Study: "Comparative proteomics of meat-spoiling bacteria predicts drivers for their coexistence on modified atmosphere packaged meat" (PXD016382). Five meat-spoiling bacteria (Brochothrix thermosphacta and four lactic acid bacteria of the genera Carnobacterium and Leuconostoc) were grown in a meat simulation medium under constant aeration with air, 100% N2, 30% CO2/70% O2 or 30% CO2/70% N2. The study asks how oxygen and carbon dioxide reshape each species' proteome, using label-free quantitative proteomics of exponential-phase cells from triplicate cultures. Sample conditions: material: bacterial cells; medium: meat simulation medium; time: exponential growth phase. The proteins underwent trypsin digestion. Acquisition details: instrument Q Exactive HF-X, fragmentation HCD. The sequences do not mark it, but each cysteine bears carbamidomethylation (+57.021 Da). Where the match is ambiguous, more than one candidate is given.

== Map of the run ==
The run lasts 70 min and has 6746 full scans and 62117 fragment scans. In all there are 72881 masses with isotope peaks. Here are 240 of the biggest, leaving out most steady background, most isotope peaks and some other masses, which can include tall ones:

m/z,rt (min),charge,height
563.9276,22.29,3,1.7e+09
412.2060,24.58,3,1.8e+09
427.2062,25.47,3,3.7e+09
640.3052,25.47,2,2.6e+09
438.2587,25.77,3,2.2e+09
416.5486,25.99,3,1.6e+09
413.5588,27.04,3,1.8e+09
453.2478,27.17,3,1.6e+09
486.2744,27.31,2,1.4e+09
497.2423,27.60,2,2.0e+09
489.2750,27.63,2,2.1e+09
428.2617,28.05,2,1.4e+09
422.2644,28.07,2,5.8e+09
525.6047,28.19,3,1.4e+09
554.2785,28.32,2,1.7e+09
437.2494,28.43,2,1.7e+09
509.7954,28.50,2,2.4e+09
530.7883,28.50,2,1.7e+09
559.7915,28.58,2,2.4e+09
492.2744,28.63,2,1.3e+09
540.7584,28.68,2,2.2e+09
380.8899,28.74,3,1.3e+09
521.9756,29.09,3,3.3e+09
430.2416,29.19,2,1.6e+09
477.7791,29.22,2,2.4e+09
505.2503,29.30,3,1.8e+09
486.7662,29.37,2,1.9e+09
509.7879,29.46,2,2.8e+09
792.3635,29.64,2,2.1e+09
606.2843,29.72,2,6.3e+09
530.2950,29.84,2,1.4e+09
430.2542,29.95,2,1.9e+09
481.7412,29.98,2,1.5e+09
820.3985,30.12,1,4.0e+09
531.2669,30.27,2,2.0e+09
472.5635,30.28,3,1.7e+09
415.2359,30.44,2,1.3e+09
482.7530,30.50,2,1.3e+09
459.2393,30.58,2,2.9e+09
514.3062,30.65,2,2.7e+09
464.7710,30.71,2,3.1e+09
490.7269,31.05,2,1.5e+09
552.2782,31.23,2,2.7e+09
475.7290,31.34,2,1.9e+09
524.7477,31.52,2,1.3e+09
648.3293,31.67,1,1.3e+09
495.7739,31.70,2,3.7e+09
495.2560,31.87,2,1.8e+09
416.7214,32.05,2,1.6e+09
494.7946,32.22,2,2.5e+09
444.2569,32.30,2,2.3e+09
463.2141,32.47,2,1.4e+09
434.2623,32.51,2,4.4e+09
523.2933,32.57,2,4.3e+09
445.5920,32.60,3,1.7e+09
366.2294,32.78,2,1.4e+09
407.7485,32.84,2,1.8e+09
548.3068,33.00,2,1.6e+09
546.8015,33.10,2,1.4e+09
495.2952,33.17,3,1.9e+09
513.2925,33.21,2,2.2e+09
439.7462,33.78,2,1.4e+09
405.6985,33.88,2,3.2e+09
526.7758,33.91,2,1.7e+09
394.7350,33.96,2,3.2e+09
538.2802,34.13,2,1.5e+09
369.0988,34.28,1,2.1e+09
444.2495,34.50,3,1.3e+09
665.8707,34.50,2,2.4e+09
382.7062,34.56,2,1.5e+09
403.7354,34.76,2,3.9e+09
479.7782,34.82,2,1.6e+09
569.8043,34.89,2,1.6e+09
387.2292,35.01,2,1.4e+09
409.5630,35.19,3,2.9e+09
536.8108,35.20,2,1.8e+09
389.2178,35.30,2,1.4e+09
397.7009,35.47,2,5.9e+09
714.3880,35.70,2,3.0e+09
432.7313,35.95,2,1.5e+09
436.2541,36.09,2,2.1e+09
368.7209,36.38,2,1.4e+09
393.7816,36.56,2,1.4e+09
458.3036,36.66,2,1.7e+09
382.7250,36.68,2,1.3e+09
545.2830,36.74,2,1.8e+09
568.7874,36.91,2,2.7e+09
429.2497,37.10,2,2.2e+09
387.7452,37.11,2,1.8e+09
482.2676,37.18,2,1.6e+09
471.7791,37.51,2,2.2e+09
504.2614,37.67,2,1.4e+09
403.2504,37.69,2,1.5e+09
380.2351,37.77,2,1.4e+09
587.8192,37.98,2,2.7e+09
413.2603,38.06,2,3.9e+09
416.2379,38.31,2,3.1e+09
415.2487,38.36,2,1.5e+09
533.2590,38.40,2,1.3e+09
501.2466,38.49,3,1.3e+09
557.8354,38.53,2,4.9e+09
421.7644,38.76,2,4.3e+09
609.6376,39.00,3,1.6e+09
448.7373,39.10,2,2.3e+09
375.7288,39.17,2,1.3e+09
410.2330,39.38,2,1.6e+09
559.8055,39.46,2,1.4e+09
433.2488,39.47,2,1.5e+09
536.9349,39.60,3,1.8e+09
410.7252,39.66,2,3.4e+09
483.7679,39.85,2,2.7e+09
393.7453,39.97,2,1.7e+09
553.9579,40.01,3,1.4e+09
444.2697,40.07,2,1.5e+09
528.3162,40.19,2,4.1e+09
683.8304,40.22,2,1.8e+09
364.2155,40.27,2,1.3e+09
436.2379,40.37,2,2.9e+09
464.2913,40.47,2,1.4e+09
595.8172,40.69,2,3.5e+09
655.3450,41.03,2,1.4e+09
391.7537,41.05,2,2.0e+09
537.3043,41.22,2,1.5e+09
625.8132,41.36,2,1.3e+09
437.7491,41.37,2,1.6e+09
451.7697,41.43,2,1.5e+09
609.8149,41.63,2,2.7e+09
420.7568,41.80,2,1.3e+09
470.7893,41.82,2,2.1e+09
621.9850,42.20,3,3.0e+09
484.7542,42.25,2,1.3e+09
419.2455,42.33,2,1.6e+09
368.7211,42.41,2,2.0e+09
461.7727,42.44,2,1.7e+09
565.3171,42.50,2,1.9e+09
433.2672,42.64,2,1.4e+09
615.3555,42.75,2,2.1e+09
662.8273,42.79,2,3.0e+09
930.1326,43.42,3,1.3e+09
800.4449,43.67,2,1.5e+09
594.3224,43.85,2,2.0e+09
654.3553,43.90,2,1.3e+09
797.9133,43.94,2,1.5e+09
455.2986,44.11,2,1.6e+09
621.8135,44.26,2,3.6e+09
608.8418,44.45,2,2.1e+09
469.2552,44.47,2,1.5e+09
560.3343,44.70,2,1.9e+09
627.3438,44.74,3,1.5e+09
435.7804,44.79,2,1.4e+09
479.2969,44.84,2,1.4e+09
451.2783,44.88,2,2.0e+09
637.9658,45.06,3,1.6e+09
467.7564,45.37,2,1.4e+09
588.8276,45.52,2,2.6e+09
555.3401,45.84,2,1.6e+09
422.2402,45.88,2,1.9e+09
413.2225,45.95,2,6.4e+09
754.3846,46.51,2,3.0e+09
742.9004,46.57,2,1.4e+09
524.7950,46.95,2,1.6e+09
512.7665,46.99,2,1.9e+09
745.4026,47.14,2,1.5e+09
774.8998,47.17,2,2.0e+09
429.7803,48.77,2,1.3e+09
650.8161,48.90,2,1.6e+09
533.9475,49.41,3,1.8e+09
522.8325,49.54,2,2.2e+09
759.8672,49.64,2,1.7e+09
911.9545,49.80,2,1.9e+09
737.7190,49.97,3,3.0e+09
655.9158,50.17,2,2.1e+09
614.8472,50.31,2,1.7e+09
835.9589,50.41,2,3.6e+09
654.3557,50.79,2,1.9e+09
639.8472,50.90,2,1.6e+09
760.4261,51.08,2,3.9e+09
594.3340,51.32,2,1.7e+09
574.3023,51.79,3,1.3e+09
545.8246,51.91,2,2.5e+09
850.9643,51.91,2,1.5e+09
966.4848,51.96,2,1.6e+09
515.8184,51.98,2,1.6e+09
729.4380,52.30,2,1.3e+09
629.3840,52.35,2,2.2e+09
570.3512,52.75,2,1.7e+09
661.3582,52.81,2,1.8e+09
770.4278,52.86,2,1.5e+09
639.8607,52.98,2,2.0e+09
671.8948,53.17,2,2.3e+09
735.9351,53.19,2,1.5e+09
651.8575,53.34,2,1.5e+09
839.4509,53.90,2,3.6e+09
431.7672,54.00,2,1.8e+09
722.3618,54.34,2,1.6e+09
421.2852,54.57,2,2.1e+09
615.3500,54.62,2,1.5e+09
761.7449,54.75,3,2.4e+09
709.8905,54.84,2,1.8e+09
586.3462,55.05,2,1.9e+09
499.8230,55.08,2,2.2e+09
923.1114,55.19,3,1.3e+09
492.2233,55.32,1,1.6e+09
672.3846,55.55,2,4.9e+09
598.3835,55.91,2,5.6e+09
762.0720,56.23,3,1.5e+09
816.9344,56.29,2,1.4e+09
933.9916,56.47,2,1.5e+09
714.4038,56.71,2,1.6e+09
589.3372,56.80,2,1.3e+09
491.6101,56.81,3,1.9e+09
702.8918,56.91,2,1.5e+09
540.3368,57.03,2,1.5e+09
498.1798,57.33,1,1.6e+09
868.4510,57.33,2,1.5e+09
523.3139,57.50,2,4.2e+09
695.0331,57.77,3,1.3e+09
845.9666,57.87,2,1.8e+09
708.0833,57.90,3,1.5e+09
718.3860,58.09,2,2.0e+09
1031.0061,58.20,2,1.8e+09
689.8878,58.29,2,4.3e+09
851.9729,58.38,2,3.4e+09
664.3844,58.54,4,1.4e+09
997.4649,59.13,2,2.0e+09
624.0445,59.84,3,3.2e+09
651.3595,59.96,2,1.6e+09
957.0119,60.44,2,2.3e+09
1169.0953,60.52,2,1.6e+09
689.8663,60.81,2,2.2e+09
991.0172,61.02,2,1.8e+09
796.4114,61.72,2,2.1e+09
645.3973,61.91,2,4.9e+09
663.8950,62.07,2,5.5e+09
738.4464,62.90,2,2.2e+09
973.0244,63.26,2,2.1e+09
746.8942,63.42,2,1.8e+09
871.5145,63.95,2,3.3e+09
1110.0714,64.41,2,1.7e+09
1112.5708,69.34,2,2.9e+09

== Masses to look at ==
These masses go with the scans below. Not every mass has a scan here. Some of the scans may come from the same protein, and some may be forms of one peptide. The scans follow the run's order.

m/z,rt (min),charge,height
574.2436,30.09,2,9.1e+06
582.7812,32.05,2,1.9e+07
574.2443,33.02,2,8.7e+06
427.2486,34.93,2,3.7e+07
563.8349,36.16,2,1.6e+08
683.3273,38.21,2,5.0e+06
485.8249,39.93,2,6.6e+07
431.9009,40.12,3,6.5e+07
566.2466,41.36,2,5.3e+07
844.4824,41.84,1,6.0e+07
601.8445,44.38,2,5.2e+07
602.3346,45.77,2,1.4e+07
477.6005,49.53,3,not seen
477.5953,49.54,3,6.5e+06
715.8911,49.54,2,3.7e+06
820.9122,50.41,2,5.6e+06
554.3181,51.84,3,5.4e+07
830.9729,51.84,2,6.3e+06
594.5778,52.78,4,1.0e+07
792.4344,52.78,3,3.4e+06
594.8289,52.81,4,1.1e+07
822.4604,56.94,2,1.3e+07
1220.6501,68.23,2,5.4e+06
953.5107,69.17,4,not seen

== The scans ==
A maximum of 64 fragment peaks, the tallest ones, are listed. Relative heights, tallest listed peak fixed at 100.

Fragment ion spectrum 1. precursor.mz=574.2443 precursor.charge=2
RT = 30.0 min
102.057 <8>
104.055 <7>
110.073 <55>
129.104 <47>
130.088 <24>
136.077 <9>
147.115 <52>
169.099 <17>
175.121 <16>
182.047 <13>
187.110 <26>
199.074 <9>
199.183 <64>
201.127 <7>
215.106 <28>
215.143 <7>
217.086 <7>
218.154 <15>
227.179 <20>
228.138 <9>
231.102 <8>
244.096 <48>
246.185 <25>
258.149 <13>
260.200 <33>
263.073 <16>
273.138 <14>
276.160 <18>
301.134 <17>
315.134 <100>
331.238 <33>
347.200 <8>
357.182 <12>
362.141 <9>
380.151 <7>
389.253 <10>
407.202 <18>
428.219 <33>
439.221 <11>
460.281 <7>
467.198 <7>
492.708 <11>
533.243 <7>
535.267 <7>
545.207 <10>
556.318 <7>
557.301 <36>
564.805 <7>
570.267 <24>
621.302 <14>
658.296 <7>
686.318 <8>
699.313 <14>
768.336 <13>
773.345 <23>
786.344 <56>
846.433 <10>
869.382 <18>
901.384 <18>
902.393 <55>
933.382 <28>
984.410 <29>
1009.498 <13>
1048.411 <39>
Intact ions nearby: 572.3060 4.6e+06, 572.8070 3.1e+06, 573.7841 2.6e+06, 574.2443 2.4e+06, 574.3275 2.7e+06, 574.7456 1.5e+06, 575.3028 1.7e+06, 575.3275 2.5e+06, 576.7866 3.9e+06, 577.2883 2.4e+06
Candidates, best first:
* VDM[Oxidation]SEYMEK (99%)
Marked peaks: 786.344 y6; 147.115 y1; 129.104 y1-H2O; 1048.411 y8; 984.410 y8-CH4SO; 215.106 b2; 933.382 y7; 187.110 a2; 130.088 y1-NH3; 570.267 y4; 276.160 y2; 869.382 y7-CH4SO; 407.202 y3; 699.313 y5; 258.149 y2-H2O; 768.336 y6-H2O; 362.141 b3; 136.077 imm Y; 102.057 imm E; 467.198 y7++; 104.055 imm M; 380.151 internal SEY

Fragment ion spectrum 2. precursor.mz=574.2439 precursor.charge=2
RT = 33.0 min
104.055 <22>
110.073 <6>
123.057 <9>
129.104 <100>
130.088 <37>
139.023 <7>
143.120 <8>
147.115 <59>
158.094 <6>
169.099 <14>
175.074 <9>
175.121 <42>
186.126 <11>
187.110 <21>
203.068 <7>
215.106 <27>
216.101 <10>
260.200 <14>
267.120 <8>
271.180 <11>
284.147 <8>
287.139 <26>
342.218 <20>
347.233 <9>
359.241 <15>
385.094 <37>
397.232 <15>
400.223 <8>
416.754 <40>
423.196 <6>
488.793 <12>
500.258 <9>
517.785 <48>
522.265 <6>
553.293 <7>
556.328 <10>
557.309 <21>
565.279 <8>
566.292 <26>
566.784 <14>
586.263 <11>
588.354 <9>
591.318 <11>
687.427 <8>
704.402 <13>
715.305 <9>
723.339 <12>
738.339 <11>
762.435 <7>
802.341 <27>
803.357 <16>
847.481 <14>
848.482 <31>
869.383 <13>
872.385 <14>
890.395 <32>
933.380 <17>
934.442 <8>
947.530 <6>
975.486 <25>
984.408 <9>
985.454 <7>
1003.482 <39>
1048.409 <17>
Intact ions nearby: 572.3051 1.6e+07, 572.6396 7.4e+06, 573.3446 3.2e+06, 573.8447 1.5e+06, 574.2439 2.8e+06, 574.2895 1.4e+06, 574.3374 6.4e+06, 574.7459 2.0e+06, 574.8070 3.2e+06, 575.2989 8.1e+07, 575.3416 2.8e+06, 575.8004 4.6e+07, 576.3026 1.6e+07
Same precursor as scan 1, but 3 min later. A modification may sit on another residue here, which would move the fragments between the two sites. Recurring here: scan 1's b2, y1, y7 and y8.
Candidates, best first:
* VDMSEYM[Oxidation]EK (99%)
Marked peaks: 129.104 y1-H2O; 147.115 y1; 130.088 y1-NH3; 215.106 b2; 802.341 y6; 104.055 imm M; 187.110 a2; 933.380 y7; 1048.409 y8; 869.383 y7-CH4SO; 586.263 y4; 738.339 y6-CH4SO; 715.305 y5; 984.408 y8-CH4SO; 423.196 y3; 522.265 y4-CH4SO

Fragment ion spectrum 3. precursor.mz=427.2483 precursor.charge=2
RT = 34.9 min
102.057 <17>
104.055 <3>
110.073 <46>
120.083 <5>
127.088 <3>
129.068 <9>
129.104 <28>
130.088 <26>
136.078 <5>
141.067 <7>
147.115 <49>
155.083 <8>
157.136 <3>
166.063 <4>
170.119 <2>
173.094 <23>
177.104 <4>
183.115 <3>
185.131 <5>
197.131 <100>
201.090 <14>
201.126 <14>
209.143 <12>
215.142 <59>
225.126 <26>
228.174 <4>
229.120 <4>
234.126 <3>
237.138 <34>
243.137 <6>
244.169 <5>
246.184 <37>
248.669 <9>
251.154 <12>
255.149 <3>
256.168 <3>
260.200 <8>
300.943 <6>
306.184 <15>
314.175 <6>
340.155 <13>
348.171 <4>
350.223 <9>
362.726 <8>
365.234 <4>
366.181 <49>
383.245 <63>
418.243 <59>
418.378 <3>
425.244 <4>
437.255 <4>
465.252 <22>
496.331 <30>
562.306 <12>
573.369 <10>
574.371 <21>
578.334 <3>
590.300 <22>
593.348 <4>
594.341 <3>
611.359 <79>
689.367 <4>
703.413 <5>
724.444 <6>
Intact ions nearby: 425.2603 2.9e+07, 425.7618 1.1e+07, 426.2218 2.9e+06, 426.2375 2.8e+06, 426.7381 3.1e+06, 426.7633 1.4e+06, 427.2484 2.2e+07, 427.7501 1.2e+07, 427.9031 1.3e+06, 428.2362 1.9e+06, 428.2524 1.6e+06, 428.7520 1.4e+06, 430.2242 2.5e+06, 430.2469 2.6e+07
Candidates, best first:
* ELDIHVK (99%)
Marked peaks: 611.359 y5; 383.245 y3; 418.243 parent-H2O++; 215.142 a2; 366.181 internal DIH; 147.115 y1; 110.073 imm H; 246.184 y2; 237.138 internal HV; 496.331 y4; 129.104 y1-H2O; 225.126 b2-H2O; 130.088 y1-NH3; 590.300 b5-H2O; 465.252 internal DIHV; 102.057 a1; 306.184 y5++; 201.126 internal LD-CO; 340.155 b3-H2O; 251.154 internal IH; 209.143 internal HV-CO; 350.223 internal IHV; 248.669 y4++; 362.726 y6++; 243.137 b2; 724.444 y6; 365.234 y3-H2O; 228.174 y2-H2O; 593.348 y5-H2O; 229.120 internal LD; 689.367 b6-H2O

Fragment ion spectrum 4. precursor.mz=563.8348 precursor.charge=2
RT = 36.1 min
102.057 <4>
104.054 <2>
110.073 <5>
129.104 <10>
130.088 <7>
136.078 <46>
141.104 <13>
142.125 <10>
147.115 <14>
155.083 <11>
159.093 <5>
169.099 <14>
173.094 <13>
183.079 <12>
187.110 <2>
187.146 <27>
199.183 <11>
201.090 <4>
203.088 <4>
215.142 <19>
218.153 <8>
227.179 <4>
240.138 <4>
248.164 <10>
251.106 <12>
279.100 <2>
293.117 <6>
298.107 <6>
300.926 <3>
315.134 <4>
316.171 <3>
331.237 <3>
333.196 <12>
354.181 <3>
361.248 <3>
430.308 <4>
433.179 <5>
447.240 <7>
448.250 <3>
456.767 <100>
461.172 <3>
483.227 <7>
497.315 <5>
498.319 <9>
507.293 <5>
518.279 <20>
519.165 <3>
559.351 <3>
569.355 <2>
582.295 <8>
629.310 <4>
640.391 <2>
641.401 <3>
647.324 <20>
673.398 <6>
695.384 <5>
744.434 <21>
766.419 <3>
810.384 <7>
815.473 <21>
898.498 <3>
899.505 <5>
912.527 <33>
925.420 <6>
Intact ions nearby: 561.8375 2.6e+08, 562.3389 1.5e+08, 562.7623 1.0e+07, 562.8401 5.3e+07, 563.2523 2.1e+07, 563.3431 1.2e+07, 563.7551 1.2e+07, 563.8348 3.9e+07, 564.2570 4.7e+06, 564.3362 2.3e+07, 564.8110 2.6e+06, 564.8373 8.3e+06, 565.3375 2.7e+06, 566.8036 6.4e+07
Candidates, best first:
* ITPAANEVIAK (99%)
Marked peaks: 456.767 y9++; 912.527 y9; 187.146 a2; 744.434 y7; 815.473 y8; 215.142 b2; 147.115 y1; 169.099 internal PA; 141.104 internal PA-CO; 129.104 y1-H2O; 218.153 y2; 582.295 internal PAANEV; 130.088 y1-NH3; 483.227 internal PAANE; 673.398 y6; 507.293 y10++; 102.057 imm E; 315.134 internal ANE; 240.138 internal PAA; 430.308 y4; 448.250 y9-NH3++; 331.237 y3; 559.351 y5; 354.181 internal PAAN
Probable second peptide in the scan: EADYEANWK (2+), giving 201.090 b2; 333.196 y2; 447.240 y3; 518.279 y4; 647.324 y5; 810.384 y6; 925.420 y7

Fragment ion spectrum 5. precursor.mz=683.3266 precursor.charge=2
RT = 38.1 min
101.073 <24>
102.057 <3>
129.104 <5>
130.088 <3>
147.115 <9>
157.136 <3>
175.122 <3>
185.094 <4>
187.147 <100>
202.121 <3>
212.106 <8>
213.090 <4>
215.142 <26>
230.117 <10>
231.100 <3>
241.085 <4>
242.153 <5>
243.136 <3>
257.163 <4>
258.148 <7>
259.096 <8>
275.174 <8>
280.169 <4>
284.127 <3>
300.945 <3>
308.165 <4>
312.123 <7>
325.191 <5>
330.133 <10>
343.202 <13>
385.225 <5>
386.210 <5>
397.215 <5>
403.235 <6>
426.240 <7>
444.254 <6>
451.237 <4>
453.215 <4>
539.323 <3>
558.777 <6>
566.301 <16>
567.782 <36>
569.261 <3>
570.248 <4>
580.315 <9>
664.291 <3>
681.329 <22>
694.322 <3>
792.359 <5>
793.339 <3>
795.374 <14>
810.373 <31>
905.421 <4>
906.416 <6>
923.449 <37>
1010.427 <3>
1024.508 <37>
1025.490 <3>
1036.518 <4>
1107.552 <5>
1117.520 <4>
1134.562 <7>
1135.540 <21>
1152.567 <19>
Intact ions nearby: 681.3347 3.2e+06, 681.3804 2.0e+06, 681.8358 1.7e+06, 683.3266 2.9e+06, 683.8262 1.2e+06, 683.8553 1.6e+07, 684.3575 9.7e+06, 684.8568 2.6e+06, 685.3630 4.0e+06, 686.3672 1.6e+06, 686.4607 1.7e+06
Candidates, best first:
* EEAIQTQDFER (90%)
Marked peaks: 101.073 imm Q; 795.374 y6; 330.133 b3; 259.096 b2; 312.123 b3-H2O; 906.416 y7-NH3; 1107.552 y9; 453.215 y7-H2O++; 905.421 y7-H2O; 451.237 y3; 241.085 b2-H2O; 1036.518 y8; 175.122 y1; 694.322 y5; 231.100 a2; 102.057 a1
Probable second peptide in the scan: TIQTLEDYQQK (2+), giving 147.115 y1; 215.142 b2; 275.174 y2; 343.202 b3; 403.235 y3; 444.254 b4; 566.301 y4; 681.329 y5; 810.373 y6; 1024.508 y8; 1152.567 y9

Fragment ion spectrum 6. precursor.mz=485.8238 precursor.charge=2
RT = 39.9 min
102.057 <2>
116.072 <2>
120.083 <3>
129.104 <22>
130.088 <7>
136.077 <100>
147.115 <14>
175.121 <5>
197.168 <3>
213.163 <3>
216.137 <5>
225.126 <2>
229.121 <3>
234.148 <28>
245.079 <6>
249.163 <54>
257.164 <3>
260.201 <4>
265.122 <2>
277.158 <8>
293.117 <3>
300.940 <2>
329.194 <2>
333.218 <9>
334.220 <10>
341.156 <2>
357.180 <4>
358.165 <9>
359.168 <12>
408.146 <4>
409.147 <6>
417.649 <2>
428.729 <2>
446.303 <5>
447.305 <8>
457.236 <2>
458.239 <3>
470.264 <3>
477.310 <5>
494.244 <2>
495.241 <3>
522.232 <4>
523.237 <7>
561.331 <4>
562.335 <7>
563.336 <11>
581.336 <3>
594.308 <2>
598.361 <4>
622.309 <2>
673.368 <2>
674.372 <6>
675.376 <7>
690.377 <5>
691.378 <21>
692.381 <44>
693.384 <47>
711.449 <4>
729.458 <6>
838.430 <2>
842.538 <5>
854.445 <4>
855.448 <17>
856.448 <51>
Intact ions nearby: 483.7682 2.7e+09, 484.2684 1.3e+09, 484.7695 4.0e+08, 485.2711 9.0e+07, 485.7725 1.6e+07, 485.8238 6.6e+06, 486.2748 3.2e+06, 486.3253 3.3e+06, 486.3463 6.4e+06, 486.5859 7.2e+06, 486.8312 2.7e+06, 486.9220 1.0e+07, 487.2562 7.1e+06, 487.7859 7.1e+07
Candidates, best first:
* KIENLIIK (90%)
Marked peaks: 129.104 y1-H2O; 147.115 y1; 130.088 y1-NH3; 729.458 y6; 477.310 parent-NH3++; 842.538 y7; 260.201 y2; 711.449 b6; 598.361 b5; 581.336 b5-NH3; 102.057 imm E

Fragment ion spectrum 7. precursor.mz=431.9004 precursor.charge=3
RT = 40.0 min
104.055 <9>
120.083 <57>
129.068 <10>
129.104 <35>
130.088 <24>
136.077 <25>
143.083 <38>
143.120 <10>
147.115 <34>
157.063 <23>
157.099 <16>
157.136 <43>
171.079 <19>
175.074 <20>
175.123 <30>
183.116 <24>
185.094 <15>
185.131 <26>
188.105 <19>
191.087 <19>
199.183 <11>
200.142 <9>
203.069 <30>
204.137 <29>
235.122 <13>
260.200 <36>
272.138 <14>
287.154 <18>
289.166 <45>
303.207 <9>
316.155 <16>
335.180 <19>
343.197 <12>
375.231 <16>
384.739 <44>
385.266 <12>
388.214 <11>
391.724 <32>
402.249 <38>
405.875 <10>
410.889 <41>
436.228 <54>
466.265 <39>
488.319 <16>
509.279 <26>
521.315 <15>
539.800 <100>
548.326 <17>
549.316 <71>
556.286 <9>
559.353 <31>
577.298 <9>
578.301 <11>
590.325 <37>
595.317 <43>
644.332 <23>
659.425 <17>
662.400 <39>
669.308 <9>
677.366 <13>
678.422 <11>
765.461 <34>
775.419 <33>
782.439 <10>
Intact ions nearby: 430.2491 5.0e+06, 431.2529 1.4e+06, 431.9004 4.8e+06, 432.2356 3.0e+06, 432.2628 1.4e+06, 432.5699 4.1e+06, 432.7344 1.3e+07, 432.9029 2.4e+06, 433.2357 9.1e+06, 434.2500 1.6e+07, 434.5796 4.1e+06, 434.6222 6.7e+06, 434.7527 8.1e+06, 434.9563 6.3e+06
Candidates, best first:
* NTFRPEFINR (99%)
Marked peaks: 539.800 y8++; 549.316 y4; 120.083 imm F; 289.166 y2; 466.265 y7++; 402.249 y3; 590.325 y9++; 775.419 y6; 175.123 y1; 188.105 a2; 335.180 a3; 272.138 y2-NH3; 388.214 y6++

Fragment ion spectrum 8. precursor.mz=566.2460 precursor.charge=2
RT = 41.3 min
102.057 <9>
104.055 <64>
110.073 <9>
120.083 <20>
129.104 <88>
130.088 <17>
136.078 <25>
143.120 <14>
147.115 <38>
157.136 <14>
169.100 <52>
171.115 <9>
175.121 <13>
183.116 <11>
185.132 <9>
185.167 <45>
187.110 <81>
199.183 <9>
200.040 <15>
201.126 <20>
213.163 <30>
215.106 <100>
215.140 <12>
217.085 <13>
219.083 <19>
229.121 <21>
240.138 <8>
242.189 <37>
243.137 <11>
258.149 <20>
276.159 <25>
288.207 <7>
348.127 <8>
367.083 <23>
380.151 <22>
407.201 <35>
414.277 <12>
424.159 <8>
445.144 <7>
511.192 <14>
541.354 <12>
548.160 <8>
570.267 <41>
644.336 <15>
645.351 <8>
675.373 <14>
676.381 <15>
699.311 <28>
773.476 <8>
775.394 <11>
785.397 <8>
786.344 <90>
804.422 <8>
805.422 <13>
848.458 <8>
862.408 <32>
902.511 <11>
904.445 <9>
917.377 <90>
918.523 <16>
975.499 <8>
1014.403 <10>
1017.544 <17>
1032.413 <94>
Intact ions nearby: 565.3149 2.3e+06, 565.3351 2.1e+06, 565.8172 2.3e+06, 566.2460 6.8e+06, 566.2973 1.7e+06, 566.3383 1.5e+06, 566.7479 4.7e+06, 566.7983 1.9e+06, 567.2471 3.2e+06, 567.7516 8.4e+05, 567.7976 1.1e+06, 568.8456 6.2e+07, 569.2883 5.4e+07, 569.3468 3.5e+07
Relative to scan 2, the neutral mass is about 16.00 Da lighter. The peaks in common include that scan's b2 and y1. Moved by the same mass: scan 2's y3 to 407.201, y4 to 570.267, y5 to 699.311, y6 to 786.344, y7 to 917.377.
Candidates, best first:
* VDMSEYMEK (99%)
Marked peaks: 215.106 b2; 1032.413 y8; 786.344 y6; 917.377 y7; 129.104 y1-H2O; 187.110 a2; 104.055 imm M; 570.267 y4; 147.115 y1; 407.201 y3; 699.311 y5; 136.078 imm Y; 276.159 y2; 380.151 internal SEY; 258.149 y2-H2O; 219.083 internal MS; 130.088 y1-NH3; 511.192 internal MSEY; 217.085 internal SE; 1014.403 y8-H2O; 102.057 imm E; 348.127 internal MSE; 424.159 internal EYM

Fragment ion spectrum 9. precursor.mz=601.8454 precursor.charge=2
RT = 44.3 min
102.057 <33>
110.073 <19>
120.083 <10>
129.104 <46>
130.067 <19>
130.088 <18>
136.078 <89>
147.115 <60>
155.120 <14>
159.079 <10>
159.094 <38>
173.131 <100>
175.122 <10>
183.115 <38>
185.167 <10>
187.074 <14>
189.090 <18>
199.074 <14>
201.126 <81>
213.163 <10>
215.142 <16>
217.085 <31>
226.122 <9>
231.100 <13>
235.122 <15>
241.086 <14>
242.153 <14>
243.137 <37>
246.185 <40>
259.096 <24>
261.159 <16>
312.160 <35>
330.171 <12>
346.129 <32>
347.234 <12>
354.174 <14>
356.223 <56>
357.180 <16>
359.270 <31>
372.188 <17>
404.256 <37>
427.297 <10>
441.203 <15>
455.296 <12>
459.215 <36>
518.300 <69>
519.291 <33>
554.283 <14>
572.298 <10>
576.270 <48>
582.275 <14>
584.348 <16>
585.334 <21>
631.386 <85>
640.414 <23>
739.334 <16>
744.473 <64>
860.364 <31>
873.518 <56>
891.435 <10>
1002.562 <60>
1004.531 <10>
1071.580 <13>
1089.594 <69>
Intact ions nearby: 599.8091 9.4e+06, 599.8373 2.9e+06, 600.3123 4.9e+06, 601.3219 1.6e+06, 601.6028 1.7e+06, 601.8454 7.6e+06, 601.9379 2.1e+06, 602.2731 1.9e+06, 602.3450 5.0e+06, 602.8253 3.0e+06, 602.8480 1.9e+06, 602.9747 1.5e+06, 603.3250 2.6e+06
Candidates, best first:
* LSEELLNGTVK (99%)
Marked peaks: 173.131 a2; 631.386 y6; 201.126 b2; 518.300 y5; 1089.594 y10; 744.473 y7; 1002.562 y9; 147.115 y1; 356.223 internal ELL; 873.518 y8; 129.104 y1-H2O; 246.185 y2; 183.115 b2-H2O; 404.256 y4; 243.137 internal EL; 459.215 b4; 312.160 b3-H2O; 102.057 imm E; 346.129 internal SEE; 217.085 internal SE; 259.096 internal EE; 189.090 internal SE-CO; 130.088 y1-NH3; 215.142 internal EL-CO; 441.203 b4-H2O; 241.086 internal EE-H2O; 199.074 internal SE-H2O; 1071.580 y10-H2O; 231.100 internal EE-CO; 330.171 b3; 347.234 y3; 159.079 internal GT; 572.298 b5

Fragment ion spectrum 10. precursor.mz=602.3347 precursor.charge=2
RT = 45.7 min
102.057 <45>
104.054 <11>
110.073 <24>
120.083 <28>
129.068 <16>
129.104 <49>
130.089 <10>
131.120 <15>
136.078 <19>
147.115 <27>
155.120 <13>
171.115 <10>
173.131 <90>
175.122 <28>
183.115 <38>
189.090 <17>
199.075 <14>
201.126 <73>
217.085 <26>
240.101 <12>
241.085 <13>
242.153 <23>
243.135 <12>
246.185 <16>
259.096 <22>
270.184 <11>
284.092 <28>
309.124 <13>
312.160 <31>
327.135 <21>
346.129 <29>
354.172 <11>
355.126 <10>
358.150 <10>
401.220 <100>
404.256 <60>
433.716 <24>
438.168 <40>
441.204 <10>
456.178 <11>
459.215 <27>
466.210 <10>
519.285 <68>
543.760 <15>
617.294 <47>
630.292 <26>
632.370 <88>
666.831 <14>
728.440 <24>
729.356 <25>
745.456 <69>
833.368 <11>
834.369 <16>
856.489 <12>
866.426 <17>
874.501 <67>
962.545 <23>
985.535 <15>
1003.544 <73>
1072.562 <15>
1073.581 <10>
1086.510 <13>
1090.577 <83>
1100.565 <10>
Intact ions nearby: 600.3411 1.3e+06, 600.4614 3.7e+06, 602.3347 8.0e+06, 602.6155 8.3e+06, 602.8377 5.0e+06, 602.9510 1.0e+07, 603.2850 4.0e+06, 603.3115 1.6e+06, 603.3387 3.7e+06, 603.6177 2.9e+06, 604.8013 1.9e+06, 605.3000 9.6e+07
Against scan 9, the neutral mass is about 0.98 Da heavier. Shared peaks include that scan's b2, b4, y1, y2 and y4. Shifted by that mass: scan 9's y5 to 519.285, y6 to 632.370, y7 to 745.456, y8 to 874.501, y9 to 1003.544.
Candidates, best first:
* LSEELLN[Deamidated]GTVK (99%)
Marked peaks: 173.131 a2; 632.370 y6; 1090.577 y10; 1003.544 y9; 201.126 b2; 745.456 y7; 519.285 y5; 874.501 y8; 404.256 y4; 129.104 y1-H2O; 102.057 imm E; 183.115 b2-H2O; 312.160 b3-H2O; 346.129 internal SEE; 147.115 y1; 459.215 b4; 217.085 internal SE; 259.096 internal EE; 189.090 internal SE-CO; 246.185 y2; 1072.562 y10-H2O; 985.535 y9-H2O; 199.075 internal SE-H2O; 241.085 internal EE-H2O; 243.135 internal EL; 856.489 y8-H2O; 130.089 y1-NH3; 441.204 b4-H2O

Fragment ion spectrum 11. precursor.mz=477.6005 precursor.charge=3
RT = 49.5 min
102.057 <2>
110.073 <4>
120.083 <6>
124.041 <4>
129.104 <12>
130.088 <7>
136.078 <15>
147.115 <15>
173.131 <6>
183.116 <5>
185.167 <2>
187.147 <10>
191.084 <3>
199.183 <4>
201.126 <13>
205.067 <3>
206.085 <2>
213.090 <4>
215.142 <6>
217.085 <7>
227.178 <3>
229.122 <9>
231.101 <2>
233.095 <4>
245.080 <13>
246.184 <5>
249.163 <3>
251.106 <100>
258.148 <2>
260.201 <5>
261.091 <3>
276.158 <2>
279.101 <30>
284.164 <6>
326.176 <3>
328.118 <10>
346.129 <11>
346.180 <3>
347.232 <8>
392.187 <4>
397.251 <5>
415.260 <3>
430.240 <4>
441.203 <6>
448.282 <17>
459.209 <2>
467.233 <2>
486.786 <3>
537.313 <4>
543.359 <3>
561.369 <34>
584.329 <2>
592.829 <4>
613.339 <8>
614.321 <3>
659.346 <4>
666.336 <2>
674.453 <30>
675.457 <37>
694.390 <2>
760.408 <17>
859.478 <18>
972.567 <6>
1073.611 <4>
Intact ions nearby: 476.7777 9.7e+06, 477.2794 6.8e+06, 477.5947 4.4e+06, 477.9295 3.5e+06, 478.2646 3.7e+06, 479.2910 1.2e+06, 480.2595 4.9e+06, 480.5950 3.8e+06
Candidates, best first:
* IDETIVFHSLEK (90%)
Marked peaks: 859.478 y7; 760.408 y6; 147.115 y1; 201.126 a2; 129.104 y1-H2O; 346.129 internal DET; 328.118 internal DET-H2O; 229.122 b2; 613.339 y5; 130.088 y1-NH3; 441.203 b4-H2O; 972.567 y8; 120.083 imm F; 537.313 y9++; 659.346 y11++; 110.073 imm H; 430.240 y7++; 1073.611 y9; 592.829 y10-H2O++; 486.786 y8++; 459.209 b4; 258.148 y2-H2O; 467.233 internal HSLE; 276.158 y2; 102.057 imm E

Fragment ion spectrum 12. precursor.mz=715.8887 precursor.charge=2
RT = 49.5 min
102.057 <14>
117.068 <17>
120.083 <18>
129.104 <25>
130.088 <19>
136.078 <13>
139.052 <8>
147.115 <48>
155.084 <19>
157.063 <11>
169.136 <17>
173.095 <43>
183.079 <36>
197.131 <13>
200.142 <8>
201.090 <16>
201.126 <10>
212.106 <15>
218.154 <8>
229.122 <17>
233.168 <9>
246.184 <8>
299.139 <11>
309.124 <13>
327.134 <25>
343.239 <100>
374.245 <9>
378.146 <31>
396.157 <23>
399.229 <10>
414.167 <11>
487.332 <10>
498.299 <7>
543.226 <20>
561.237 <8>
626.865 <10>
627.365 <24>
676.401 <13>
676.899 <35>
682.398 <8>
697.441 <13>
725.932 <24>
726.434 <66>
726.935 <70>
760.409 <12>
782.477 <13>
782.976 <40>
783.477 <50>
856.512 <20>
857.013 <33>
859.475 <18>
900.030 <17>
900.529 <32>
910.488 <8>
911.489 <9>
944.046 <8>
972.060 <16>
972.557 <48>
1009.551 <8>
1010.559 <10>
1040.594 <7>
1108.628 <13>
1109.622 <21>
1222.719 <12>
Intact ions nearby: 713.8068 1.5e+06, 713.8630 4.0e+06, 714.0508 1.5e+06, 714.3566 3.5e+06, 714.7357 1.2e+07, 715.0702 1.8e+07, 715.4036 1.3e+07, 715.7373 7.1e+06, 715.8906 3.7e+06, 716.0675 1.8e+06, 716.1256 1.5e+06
The same neutral mass as scan 11, at another charge and at about the same time. The peaks in common include scan 11's b2, y1, y6, y7 and y8.
Candidates, best first:
* IDETIVFHSLEK (90%)
Marked peaks: 147.115 y1; 972.557 y8; 129.104 y1-H2O; 130.088 y1-NH3; 120.083 imm F; 859.475 y7; 229.122 b2; 102.057 imm E; 760.409 y6; 201.126 a2

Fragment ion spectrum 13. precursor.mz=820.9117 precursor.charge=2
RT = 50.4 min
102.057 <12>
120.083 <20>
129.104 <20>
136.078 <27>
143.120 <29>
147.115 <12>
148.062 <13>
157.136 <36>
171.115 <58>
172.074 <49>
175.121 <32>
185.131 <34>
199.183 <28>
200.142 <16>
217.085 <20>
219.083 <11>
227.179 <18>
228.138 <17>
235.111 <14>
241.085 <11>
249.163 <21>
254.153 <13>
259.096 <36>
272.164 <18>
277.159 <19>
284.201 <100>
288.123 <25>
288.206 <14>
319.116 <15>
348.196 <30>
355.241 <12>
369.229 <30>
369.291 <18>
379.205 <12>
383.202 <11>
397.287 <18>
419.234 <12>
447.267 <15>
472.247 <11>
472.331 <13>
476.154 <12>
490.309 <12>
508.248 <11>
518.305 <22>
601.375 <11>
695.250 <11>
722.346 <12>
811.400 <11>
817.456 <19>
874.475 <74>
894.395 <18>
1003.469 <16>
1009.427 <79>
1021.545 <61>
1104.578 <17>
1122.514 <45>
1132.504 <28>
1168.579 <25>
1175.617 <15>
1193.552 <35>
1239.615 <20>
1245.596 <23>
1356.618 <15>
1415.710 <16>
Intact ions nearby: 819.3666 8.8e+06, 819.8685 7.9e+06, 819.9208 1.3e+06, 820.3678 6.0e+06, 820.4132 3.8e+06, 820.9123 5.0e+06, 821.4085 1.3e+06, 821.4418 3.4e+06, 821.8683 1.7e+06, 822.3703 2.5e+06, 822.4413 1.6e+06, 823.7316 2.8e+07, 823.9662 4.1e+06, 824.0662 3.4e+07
Candidates, best first:
* ALSEAM[Oxidation]FGSEEALIR picked at isotope +1 (99%)
Marked peaks: 874.475 y8; 1021.545 y9; 157.136 a2; 185.131 b2; 175.121 y1; 288.123 internal SEA; 1168.579 y10; 1239.615 y11; 120.083 imm F; 817.456 y7; 272.164 b3; 1104.578 y10-CH4SO; 1175.617 y11-CH4SO; 288.206 y2; 472.331 y4; 254.153 b3-H2O; 102.057 imm E; 383.202 b4-H2O; 601.375 y5; 472.247 b5; 811.400 parent-H2O++

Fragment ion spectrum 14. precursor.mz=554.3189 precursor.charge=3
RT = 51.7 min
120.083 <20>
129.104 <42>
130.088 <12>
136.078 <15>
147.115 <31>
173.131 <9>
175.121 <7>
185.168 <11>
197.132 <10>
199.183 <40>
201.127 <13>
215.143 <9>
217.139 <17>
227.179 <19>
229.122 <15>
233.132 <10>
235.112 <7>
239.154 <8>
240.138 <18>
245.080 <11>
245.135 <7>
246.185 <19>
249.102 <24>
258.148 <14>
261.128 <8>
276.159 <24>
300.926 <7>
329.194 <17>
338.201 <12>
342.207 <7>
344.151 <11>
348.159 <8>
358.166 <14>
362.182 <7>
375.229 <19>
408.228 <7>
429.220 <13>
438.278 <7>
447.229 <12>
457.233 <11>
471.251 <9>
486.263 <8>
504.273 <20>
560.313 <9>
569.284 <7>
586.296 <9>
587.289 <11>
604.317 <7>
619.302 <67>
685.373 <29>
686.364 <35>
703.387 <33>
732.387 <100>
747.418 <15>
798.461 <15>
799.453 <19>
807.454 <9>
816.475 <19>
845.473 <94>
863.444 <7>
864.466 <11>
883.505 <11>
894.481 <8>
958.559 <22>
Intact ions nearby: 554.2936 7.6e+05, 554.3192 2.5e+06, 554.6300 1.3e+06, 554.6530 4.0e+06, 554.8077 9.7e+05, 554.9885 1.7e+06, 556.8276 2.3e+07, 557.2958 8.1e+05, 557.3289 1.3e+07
Candidates, best first:
* QKPYSVILLDEVEK (99%)
Marked peaks: 732.387 y6; 845.473 y7; 619.302 y5; 129.104 y1-H2O; 199.183 internal IL-CO; 686.364 b6-NH3; 703.387 b6; 147.115 y1; 685.373 b6-H2O; 276.159 y2; 958.559 y8; 504.273 y4; 120.083 b2-H2O++; 375.229 y3; 227.179 internal IL; 799.453 b7-NH3; 816.475 b7; 240.138 b2-NH3; 229.122 internal LD; 798.461 b7-H2O; 136.078 imm Y; 358.166 internal LDE; 258.148 y2-H2O; 201.127 internal LD-CO; 130.088 y1-NH3; 447.229 internal PYSV; 344.151 internal DEV; 245.080 internal DE; 587.289 b5-NH3; 457.233 internal LDEV; 233.132 internal PY-CO; 560.313 internal PYSVI; 471.251 internal LLDE; 348.159 internal PYS; 261.128 internal PY; 486.263 y4-H2O; 239.154 b2-H2O; 604.317 b5; 342.207 internal LLD

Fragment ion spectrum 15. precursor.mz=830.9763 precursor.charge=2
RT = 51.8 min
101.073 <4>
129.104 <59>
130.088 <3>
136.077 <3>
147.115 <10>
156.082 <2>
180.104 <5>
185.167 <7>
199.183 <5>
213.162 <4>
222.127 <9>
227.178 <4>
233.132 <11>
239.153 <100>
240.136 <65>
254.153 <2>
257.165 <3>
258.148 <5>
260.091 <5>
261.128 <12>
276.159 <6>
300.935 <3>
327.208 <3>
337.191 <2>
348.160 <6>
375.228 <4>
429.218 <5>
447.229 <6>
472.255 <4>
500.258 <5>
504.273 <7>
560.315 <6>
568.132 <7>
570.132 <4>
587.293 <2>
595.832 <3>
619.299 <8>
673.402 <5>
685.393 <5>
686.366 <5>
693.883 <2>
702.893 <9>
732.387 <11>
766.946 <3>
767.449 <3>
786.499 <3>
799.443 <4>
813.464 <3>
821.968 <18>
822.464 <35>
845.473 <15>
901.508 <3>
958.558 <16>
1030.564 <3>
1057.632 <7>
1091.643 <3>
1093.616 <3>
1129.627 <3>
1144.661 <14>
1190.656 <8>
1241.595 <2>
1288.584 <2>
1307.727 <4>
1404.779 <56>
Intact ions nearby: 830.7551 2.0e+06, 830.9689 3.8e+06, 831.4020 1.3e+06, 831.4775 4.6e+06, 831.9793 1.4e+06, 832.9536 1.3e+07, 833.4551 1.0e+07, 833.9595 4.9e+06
Same neutral mass as scan 14, in a different charge state and at about the same time. The peaks in common include that scan's y1, y2, y3, y4, y5, y6, y7 and y8.
Candidates, best first:
* QKPYSVILLDEVEK (99%)
Marked peaks: 239.153 b2-H2O; 240.136 b2-NH3; 129.104 y1-H2O; 1404.779 y12; 822.464 parent-NH3++; 821.968 parent-H2O++; 958.558 y8; 845.473 y7; 1144.661 y10; 261.128 internal PY; 732.387 y6; 233.132 internal PY-CO; 147.115 y1; 702.893 y12++; 619.299 y5; 504.273 y4; 1057.632 y9; 185.167 internal VI-CO; 276.159 y2; 560.315 internal PYSVI; 447.229 internal PYSV; 348.160 internal PYS; 673.402 internal PYSVIL; 258.148 y2-H2O; 500.258 b4-NH3; 199.183 internal IL-CO; 686.366 b6-NH3; 375.228 y3; 213.162 internal VI; 1307.727 y11; 101.073 a1; 799.443 b7-NH3; 227.178 internal IL; 767.449 y13++ M+1; 257.165 b2; 766.946 y13++; 130.088 y1-NH3; 136.077 imm Y; 587.293 b5-NH3; 693.883 y12-H2O++; 337.191 b3-NH3

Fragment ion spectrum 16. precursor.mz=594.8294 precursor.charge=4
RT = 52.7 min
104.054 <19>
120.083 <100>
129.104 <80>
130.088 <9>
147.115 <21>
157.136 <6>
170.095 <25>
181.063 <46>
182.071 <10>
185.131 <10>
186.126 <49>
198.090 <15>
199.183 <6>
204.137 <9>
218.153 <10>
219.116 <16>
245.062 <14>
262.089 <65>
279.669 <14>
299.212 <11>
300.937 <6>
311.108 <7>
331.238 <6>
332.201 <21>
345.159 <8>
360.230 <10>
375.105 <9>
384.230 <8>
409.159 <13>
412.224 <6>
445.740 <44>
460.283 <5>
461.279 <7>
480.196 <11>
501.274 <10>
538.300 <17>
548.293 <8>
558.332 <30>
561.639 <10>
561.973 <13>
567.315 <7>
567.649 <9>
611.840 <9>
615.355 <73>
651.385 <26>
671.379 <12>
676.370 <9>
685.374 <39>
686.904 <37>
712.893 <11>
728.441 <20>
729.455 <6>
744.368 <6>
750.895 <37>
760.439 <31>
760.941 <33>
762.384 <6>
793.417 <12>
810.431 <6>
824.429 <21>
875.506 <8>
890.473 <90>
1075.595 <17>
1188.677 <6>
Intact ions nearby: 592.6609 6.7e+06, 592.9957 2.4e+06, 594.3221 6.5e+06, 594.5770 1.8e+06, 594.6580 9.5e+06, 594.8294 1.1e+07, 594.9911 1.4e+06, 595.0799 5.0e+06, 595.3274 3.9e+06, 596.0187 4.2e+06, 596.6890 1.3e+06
Candidates, best first:
* SGLKDPNRPIGSFMFLGPTGVGK picked at isotope +1 (99%)
Marked peaks: 120.083 imm F; 129.104 y1-H2O; 615.355 y7; 186.126 y2-H2O; 685.374 b13++; 750.895 b14++; 558.332 y6; 824.429 b15++; 147.115 y1; 728.441 y8; 104.054 imm M; 279.669 y6++; 299.212 internal GLK; 360.230 y4; 501.274 b5; 130.088 y1-NH3; 676.370 b13-H2O++; 611.840 b12++; 204.137 y2; 875.506 y9; 461.279 y5; 412.224 internal PTGVG

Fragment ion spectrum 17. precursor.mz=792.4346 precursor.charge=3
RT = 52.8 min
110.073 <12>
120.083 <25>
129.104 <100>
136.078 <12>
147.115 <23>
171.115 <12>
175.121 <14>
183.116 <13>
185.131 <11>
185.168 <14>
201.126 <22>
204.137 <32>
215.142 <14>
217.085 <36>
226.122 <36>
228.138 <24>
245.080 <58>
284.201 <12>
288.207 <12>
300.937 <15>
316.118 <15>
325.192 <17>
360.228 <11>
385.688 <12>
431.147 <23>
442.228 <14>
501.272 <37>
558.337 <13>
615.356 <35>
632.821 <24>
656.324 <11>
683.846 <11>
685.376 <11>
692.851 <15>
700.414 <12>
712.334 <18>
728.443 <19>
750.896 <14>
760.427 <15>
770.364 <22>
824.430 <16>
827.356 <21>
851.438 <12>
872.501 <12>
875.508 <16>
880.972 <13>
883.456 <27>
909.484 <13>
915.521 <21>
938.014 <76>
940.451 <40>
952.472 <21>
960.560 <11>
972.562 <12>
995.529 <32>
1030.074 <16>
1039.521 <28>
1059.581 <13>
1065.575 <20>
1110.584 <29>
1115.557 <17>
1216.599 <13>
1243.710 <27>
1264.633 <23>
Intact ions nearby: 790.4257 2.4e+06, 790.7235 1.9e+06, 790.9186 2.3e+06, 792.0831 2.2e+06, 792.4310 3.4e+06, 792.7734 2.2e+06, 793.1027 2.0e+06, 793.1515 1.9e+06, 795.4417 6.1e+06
Candidates, best first:
* SGLKDPNRPIGSFMFLGPTGVGK (99%)
Marked peaks: 129.104 y1-H2O; 938.014 y18++; 501.272 b5; 615.356 y7; 995.529 y19++; 204.137 y2; 120.083 imm F; 147.115 y1; 728.443 y8; 824.430 b15++; 875.508 y9; 750.896 b14++; 1059.581 y20++; 558.337 y6; 909.484 b17++; 880.972 b16++; 685.376 b13++; 360.228 y4

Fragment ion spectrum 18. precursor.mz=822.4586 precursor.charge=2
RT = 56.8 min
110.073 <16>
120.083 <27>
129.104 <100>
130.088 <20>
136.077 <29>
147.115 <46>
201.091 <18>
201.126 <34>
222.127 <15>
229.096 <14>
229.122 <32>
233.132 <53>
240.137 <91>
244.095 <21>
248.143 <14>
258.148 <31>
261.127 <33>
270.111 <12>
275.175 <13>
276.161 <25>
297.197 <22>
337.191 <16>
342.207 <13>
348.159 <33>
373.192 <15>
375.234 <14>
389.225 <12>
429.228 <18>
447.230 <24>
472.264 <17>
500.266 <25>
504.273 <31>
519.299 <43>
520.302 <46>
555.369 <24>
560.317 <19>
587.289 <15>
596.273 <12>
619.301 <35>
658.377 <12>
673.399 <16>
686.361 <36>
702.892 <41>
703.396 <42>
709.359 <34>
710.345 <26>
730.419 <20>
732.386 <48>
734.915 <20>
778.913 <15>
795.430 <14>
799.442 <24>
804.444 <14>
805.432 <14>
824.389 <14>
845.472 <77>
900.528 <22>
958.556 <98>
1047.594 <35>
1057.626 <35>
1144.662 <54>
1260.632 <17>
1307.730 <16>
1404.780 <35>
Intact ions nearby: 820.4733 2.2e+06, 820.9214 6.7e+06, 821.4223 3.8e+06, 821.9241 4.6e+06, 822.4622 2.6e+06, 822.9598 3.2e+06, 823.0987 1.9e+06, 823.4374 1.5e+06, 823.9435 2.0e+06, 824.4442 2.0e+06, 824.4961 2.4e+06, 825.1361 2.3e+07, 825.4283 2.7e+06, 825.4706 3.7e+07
Against scan 14, the neutral mass is about 17.03 Da lighter. Recurring here: scan 14's y1, y2, y4, y5, y6, y7 and y8. Shifted by that mass: scan 14's b5 to 587.289, b6 to 686.361, b7 to 799.442.
Candidates, best first:
* [Gln->pyro-Glu]-QKPYSVILLDEVEK (99%)
Marked peaks: 129.104 y1-H2O; 958.556 y8; 240.137 b2; 845.472 y7; 1144.662 y10; 233.132 internal PY-CO; 732.386 y6; 147.115 y1; 703.396 y12++ M+1; 702.892 y12++; 686.361 b6; 1057.626 y9; 619.301 y5; 1404.780 y12; 201.126 internal LD-CO; 261.127 internal PY; 348.159 internal PYS; 229.122 internal LD; 258.148 y2-H2O; 504.273 y4; 136.077 imm Y; 276.161 y2; 447.230 internal PYSV; 799.442 b7; 130.088 y1-NH3; 560.317 internal PYSVI; 1307.730 y11; 337.191 b3; 587.289 b5; 222.127 b2-H2O; 342.207 internal LLD; 389.225 internal KPY
Probable second peptide in the scan: NNEAAVFGIGGLGEIGK (2+), giving 229.096 b2; 673.399 y7; 730.419 y8; 900.528 y10; 1047.594 y11

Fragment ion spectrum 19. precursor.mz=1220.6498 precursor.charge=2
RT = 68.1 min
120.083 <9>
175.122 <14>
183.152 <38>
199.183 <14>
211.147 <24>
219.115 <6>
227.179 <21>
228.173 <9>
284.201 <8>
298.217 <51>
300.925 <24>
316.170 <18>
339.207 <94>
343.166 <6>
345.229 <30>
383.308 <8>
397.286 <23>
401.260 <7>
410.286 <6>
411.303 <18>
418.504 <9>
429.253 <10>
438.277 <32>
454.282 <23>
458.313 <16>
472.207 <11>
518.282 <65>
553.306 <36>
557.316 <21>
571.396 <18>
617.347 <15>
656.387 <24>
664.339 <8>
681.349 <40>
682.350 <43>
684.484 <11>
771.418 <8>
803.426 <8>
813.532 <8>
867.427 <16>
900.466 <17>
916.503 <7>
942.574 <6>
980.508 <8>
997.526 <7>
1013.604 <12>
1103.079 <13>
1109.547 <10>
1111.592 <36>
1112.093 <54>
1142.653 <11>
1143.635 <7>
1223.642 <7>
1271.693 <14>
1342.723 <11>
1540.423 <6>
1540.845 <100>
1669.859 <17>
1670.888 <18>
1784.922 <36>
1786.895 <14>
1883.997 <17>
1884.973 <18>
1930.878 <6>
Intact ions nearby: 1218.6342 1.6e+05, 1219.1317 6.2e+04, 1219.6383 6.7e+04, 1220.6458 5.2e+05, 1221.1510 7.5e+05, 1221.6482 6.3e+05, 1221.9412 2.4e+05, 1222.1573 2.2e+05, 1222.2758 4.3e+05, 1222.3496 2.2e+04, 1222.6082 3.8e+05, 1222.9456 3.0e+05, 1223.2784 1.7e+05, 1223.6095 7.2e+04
Candidates, best first:
* FAPIQVDEPTAEEAEEILLGLR (99%)
Marked peaks: 1540.845 y14; 339.207 internal PIQ; 1112.093 y20++ M+1; 682.350 internal PIQVDE; 553.306 internal PIQVD; 1111.592 y20++; 1784.922 y16; 438.277 internal PIQV; 345.229 y3; 656.387 b6; 397.286 internal ILLG; 557.316 b5; 316.170 b3; 571.396 y5; 1669.859 y15; 1883.997 y17; 900.466 b8; 458.313 y4; 175.122 y1; 1271.693 y11; 1103.079 y20-NH3++; 1013.604 y9; 1142.653 y10; 1342.723 y12; 684.484 y6; 472.207 internal QVDE; 429.253 b4; 120.083 imm F; 771.418 b7; 284.201 internal LLG; 813.532 y7; 997.526 y18-H2O++; 401.260 a4; 219.115 b2; 343.166 internal QVD; 942.574 y8
Probable second peptide in the scan: IIALVSDDFEDLELWYPVM[Oxidation]R (2+), giving 227.179 b2; 298.217 b3; 411.303 b4; 518.282 y4; 681.349 y5; 867.427 y6; 980.508 y7; 1930.878 y15

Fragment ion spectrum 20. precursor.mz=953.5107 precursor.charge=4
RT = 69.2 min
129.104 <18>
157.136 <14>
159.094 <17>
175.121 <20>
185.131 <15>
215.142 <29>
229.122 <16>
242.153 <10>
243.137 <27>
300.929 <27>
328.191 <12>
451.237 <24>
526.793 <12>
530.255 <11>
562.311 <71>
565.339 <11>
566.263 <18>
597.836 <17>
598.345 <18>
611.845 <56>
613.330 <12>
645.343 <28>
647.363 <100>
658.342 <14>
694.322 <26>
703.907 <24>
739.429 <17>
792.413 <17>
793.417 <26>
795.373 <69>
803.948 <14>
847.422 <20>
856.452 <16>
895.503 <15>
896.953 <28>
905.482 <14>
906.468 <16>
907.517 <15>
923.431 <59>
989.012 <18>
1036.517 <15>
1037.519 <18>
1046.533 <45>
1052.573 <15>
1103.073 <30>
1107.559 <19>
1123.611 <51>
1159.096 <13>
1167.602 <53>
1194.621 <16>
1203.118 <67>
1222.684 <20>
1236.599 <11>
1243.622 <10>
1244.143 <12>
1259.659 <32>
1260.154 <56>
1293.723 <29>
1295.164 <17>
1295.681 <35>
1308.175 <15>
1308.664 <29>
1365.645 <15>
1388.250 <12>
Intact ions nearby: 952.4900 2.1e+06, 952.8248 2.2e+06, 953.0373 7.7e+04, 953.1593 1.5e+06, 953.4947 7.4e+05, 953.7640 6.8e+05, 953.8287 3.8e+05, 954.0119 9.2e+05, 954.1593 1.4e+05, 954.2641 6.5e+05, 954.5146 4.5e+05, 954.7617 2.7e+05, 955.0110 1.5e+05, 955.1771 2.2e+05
Compared with scan 5, the neutral mass is about 2445.38 Da heavier. Shared peaks include scan 5's y1, y3, y5, y6, y8 and y9.
Candidates, best first:
* LDVSDKPTPVAVAIAELDALVAEKEEAIQTQDFER (99%)
Marked peaks: 647.363 b13++; 562.311 b11++; 795.373 y6; 1203.118 y21++; 923.431 y7; 1260.154 y22++ M+1; 611.845 b12++; 1167.602 y20++; 1123.611 b11; 1046.533 y18++; 1259.659 y22++; 1103.073 y19++; 215.142 internal EL-CO; 1293.723 b13; 896.953 y15++; 243.137 internal EL; 694.322 y5; 451.237 y3; 703.907 b14++; 1222.684 b12; 175.121 y1; 847.422 y14++; 1107.559 y9; 566.263 y4; 989.012 y17++; 1037.519 y18-H2O++; 739.429 b15++; 1295.164 y23++; 229.122 b2; 856.452 b8; 1052.573 b10; 1036.517 y8; 185.131 internal AI; 1365.645 y11; 658.342 b6; 157.136 internal AI-CO; 803.948 b16++; 1388.250 b27++; 328.191 b3; 526.793 b10++; 565.339 internal PTPVAV; 530.255 b5; 1236.599 y10; 242.153 internal IQ

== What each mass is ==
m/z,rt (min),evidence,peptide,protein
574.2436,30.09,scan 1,VDM[Oxidation]SEYMEK,ATP-dependent Clp protease ATP-binding subunit ClpC (A0A2R7ZQK6)
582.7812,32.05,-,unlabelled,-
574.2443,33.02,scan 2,VDMSEYM[Oxidation]EK,ATP-dependent Clp protease ATP-binding subunit ClpC (A0A2R7ZQK6)
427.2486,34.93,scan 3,ELDIHVK,ATP-dependent Clp protease ATP-binding subunit ClpC (A0A2R7ZQK6)
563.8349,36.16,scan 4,ITPAANEVIAK,ATP-dependent Clp protease ATP-binding subunit ClpC (A0A2R7ZQK6)
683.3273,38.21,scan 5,EEAIQTQDFER,ATP-dependent Clp protease ATP-binding subunit ClpC (A0A2R7ZQK6)
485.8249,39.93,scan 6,KIENLIIK,ATP-dependent Clp protease ATP-binding subunit ClpC (A0A2R7ZQK6)
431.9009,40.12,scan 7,NTFRPEFINR,ATP-dependent Clp protease ATP-binding subunit ClpC (A0A2R7ZQK6)
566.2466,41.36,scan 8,VDMSEYMEK,ATP-dependent Clp protease ATP-binding subunit ClpC (A0A2R7ZQK6)
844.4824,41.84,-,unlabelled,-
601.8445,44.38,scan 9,LSEELLNGTVK,ATP-dependent Clp protease ATP-binding subunit ClpC (A0A2R7ZQK6)
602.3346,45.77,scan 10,LSEELLN[Deamidated]GTVK,ATP-dependent Clp protease ATP-binding subunit ClpC (A0A2R7ZQK6)
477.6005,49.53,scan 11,IDETIVFHSLEK,ATP-dependent Clp protease ATP-binding subunit ClpC (A0A2R7ZQK6)
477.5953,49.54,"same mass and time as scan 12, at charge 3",IDETIVFHSLEK,ATP-dependent Clp protease ATP-binding subunit ClpC (A0A2R7ZQK6)
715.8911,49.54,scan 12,IDETIVFHSLEK,ATP-dependent Clp protease ATP-binding subunit ClpC (A0A2R7ZQK6)
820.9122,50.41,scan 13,ALSEAM[Oxidation]FGSEEALIR picked at isotope +1,ATP-dependent Clp protease ATP-binding subunit ClpC (A0A2R7ZQK6)
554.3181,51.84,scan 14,QKPYSVILLDEVEK,ATP-dependent Clp protease ATP-binding subunit ClpC (A0A2R7ZQK6)
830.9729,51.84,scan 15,QKPYSVILLDEVEK,ATP-dependent Clp protease ATP-binding subunit ClpC (A0A2R7ZQK6)
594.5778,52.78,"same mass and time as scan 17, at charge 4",SGLKDPNRPIGSFMFLGPTGVGK,ATP-dependent Clp protease ATP-binding subunit ClpC (A0A2R7ZQK6)
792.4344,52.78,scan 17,SGLKDPNRPIGSFMFLGPTGVGK,ATP-dependent Clp protease ATP-binding subunit ClpC (A0A2R7ZQK6)
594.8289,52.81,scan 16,SGLKDPNRPIGSFMFLGPTGVGK picked at isotope +1,ATP-dependent Clp protease ATP-binding subunit ClpC (A0A2R7ZQK6)
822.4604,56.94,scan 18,[Gln->pyro-Glu]-QKPYSVILLDEVEK,ATP-dependent Clp protease ATP-binding subunit ClpC (A0A2R7ZQK6)
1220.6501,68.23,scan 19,FAPIQVDEPTAEEAEEILLGLR,ATP-dependent Clp protease ATP-binding subunit ClpC (A0A2R7ZQK6)
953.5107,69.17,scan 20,LDVSDKPTPVAVAIAELDALVAEKEEAIQTQDFER,ATP-dependent Clp protease ATP-binding subunit ClpC (A0A2R7ZQK6)

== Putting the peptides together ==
- Scans 1, 2, 3, 4, 5, 6, 7, 8, 9, 10, 11, 12, 13, 14, 15, 16, 17, 18, 19 and 20: 13 peptides of ATP-dependent Clp protease ATP-binding subunit ClpC (CKN69_07435, A0A2R7ZQK6). These scans cover residues 343-364, 413-447, 461-468, 538-560, 566-589, 617-630, 704-725, 745-762 and 786-796 of its 827 residues.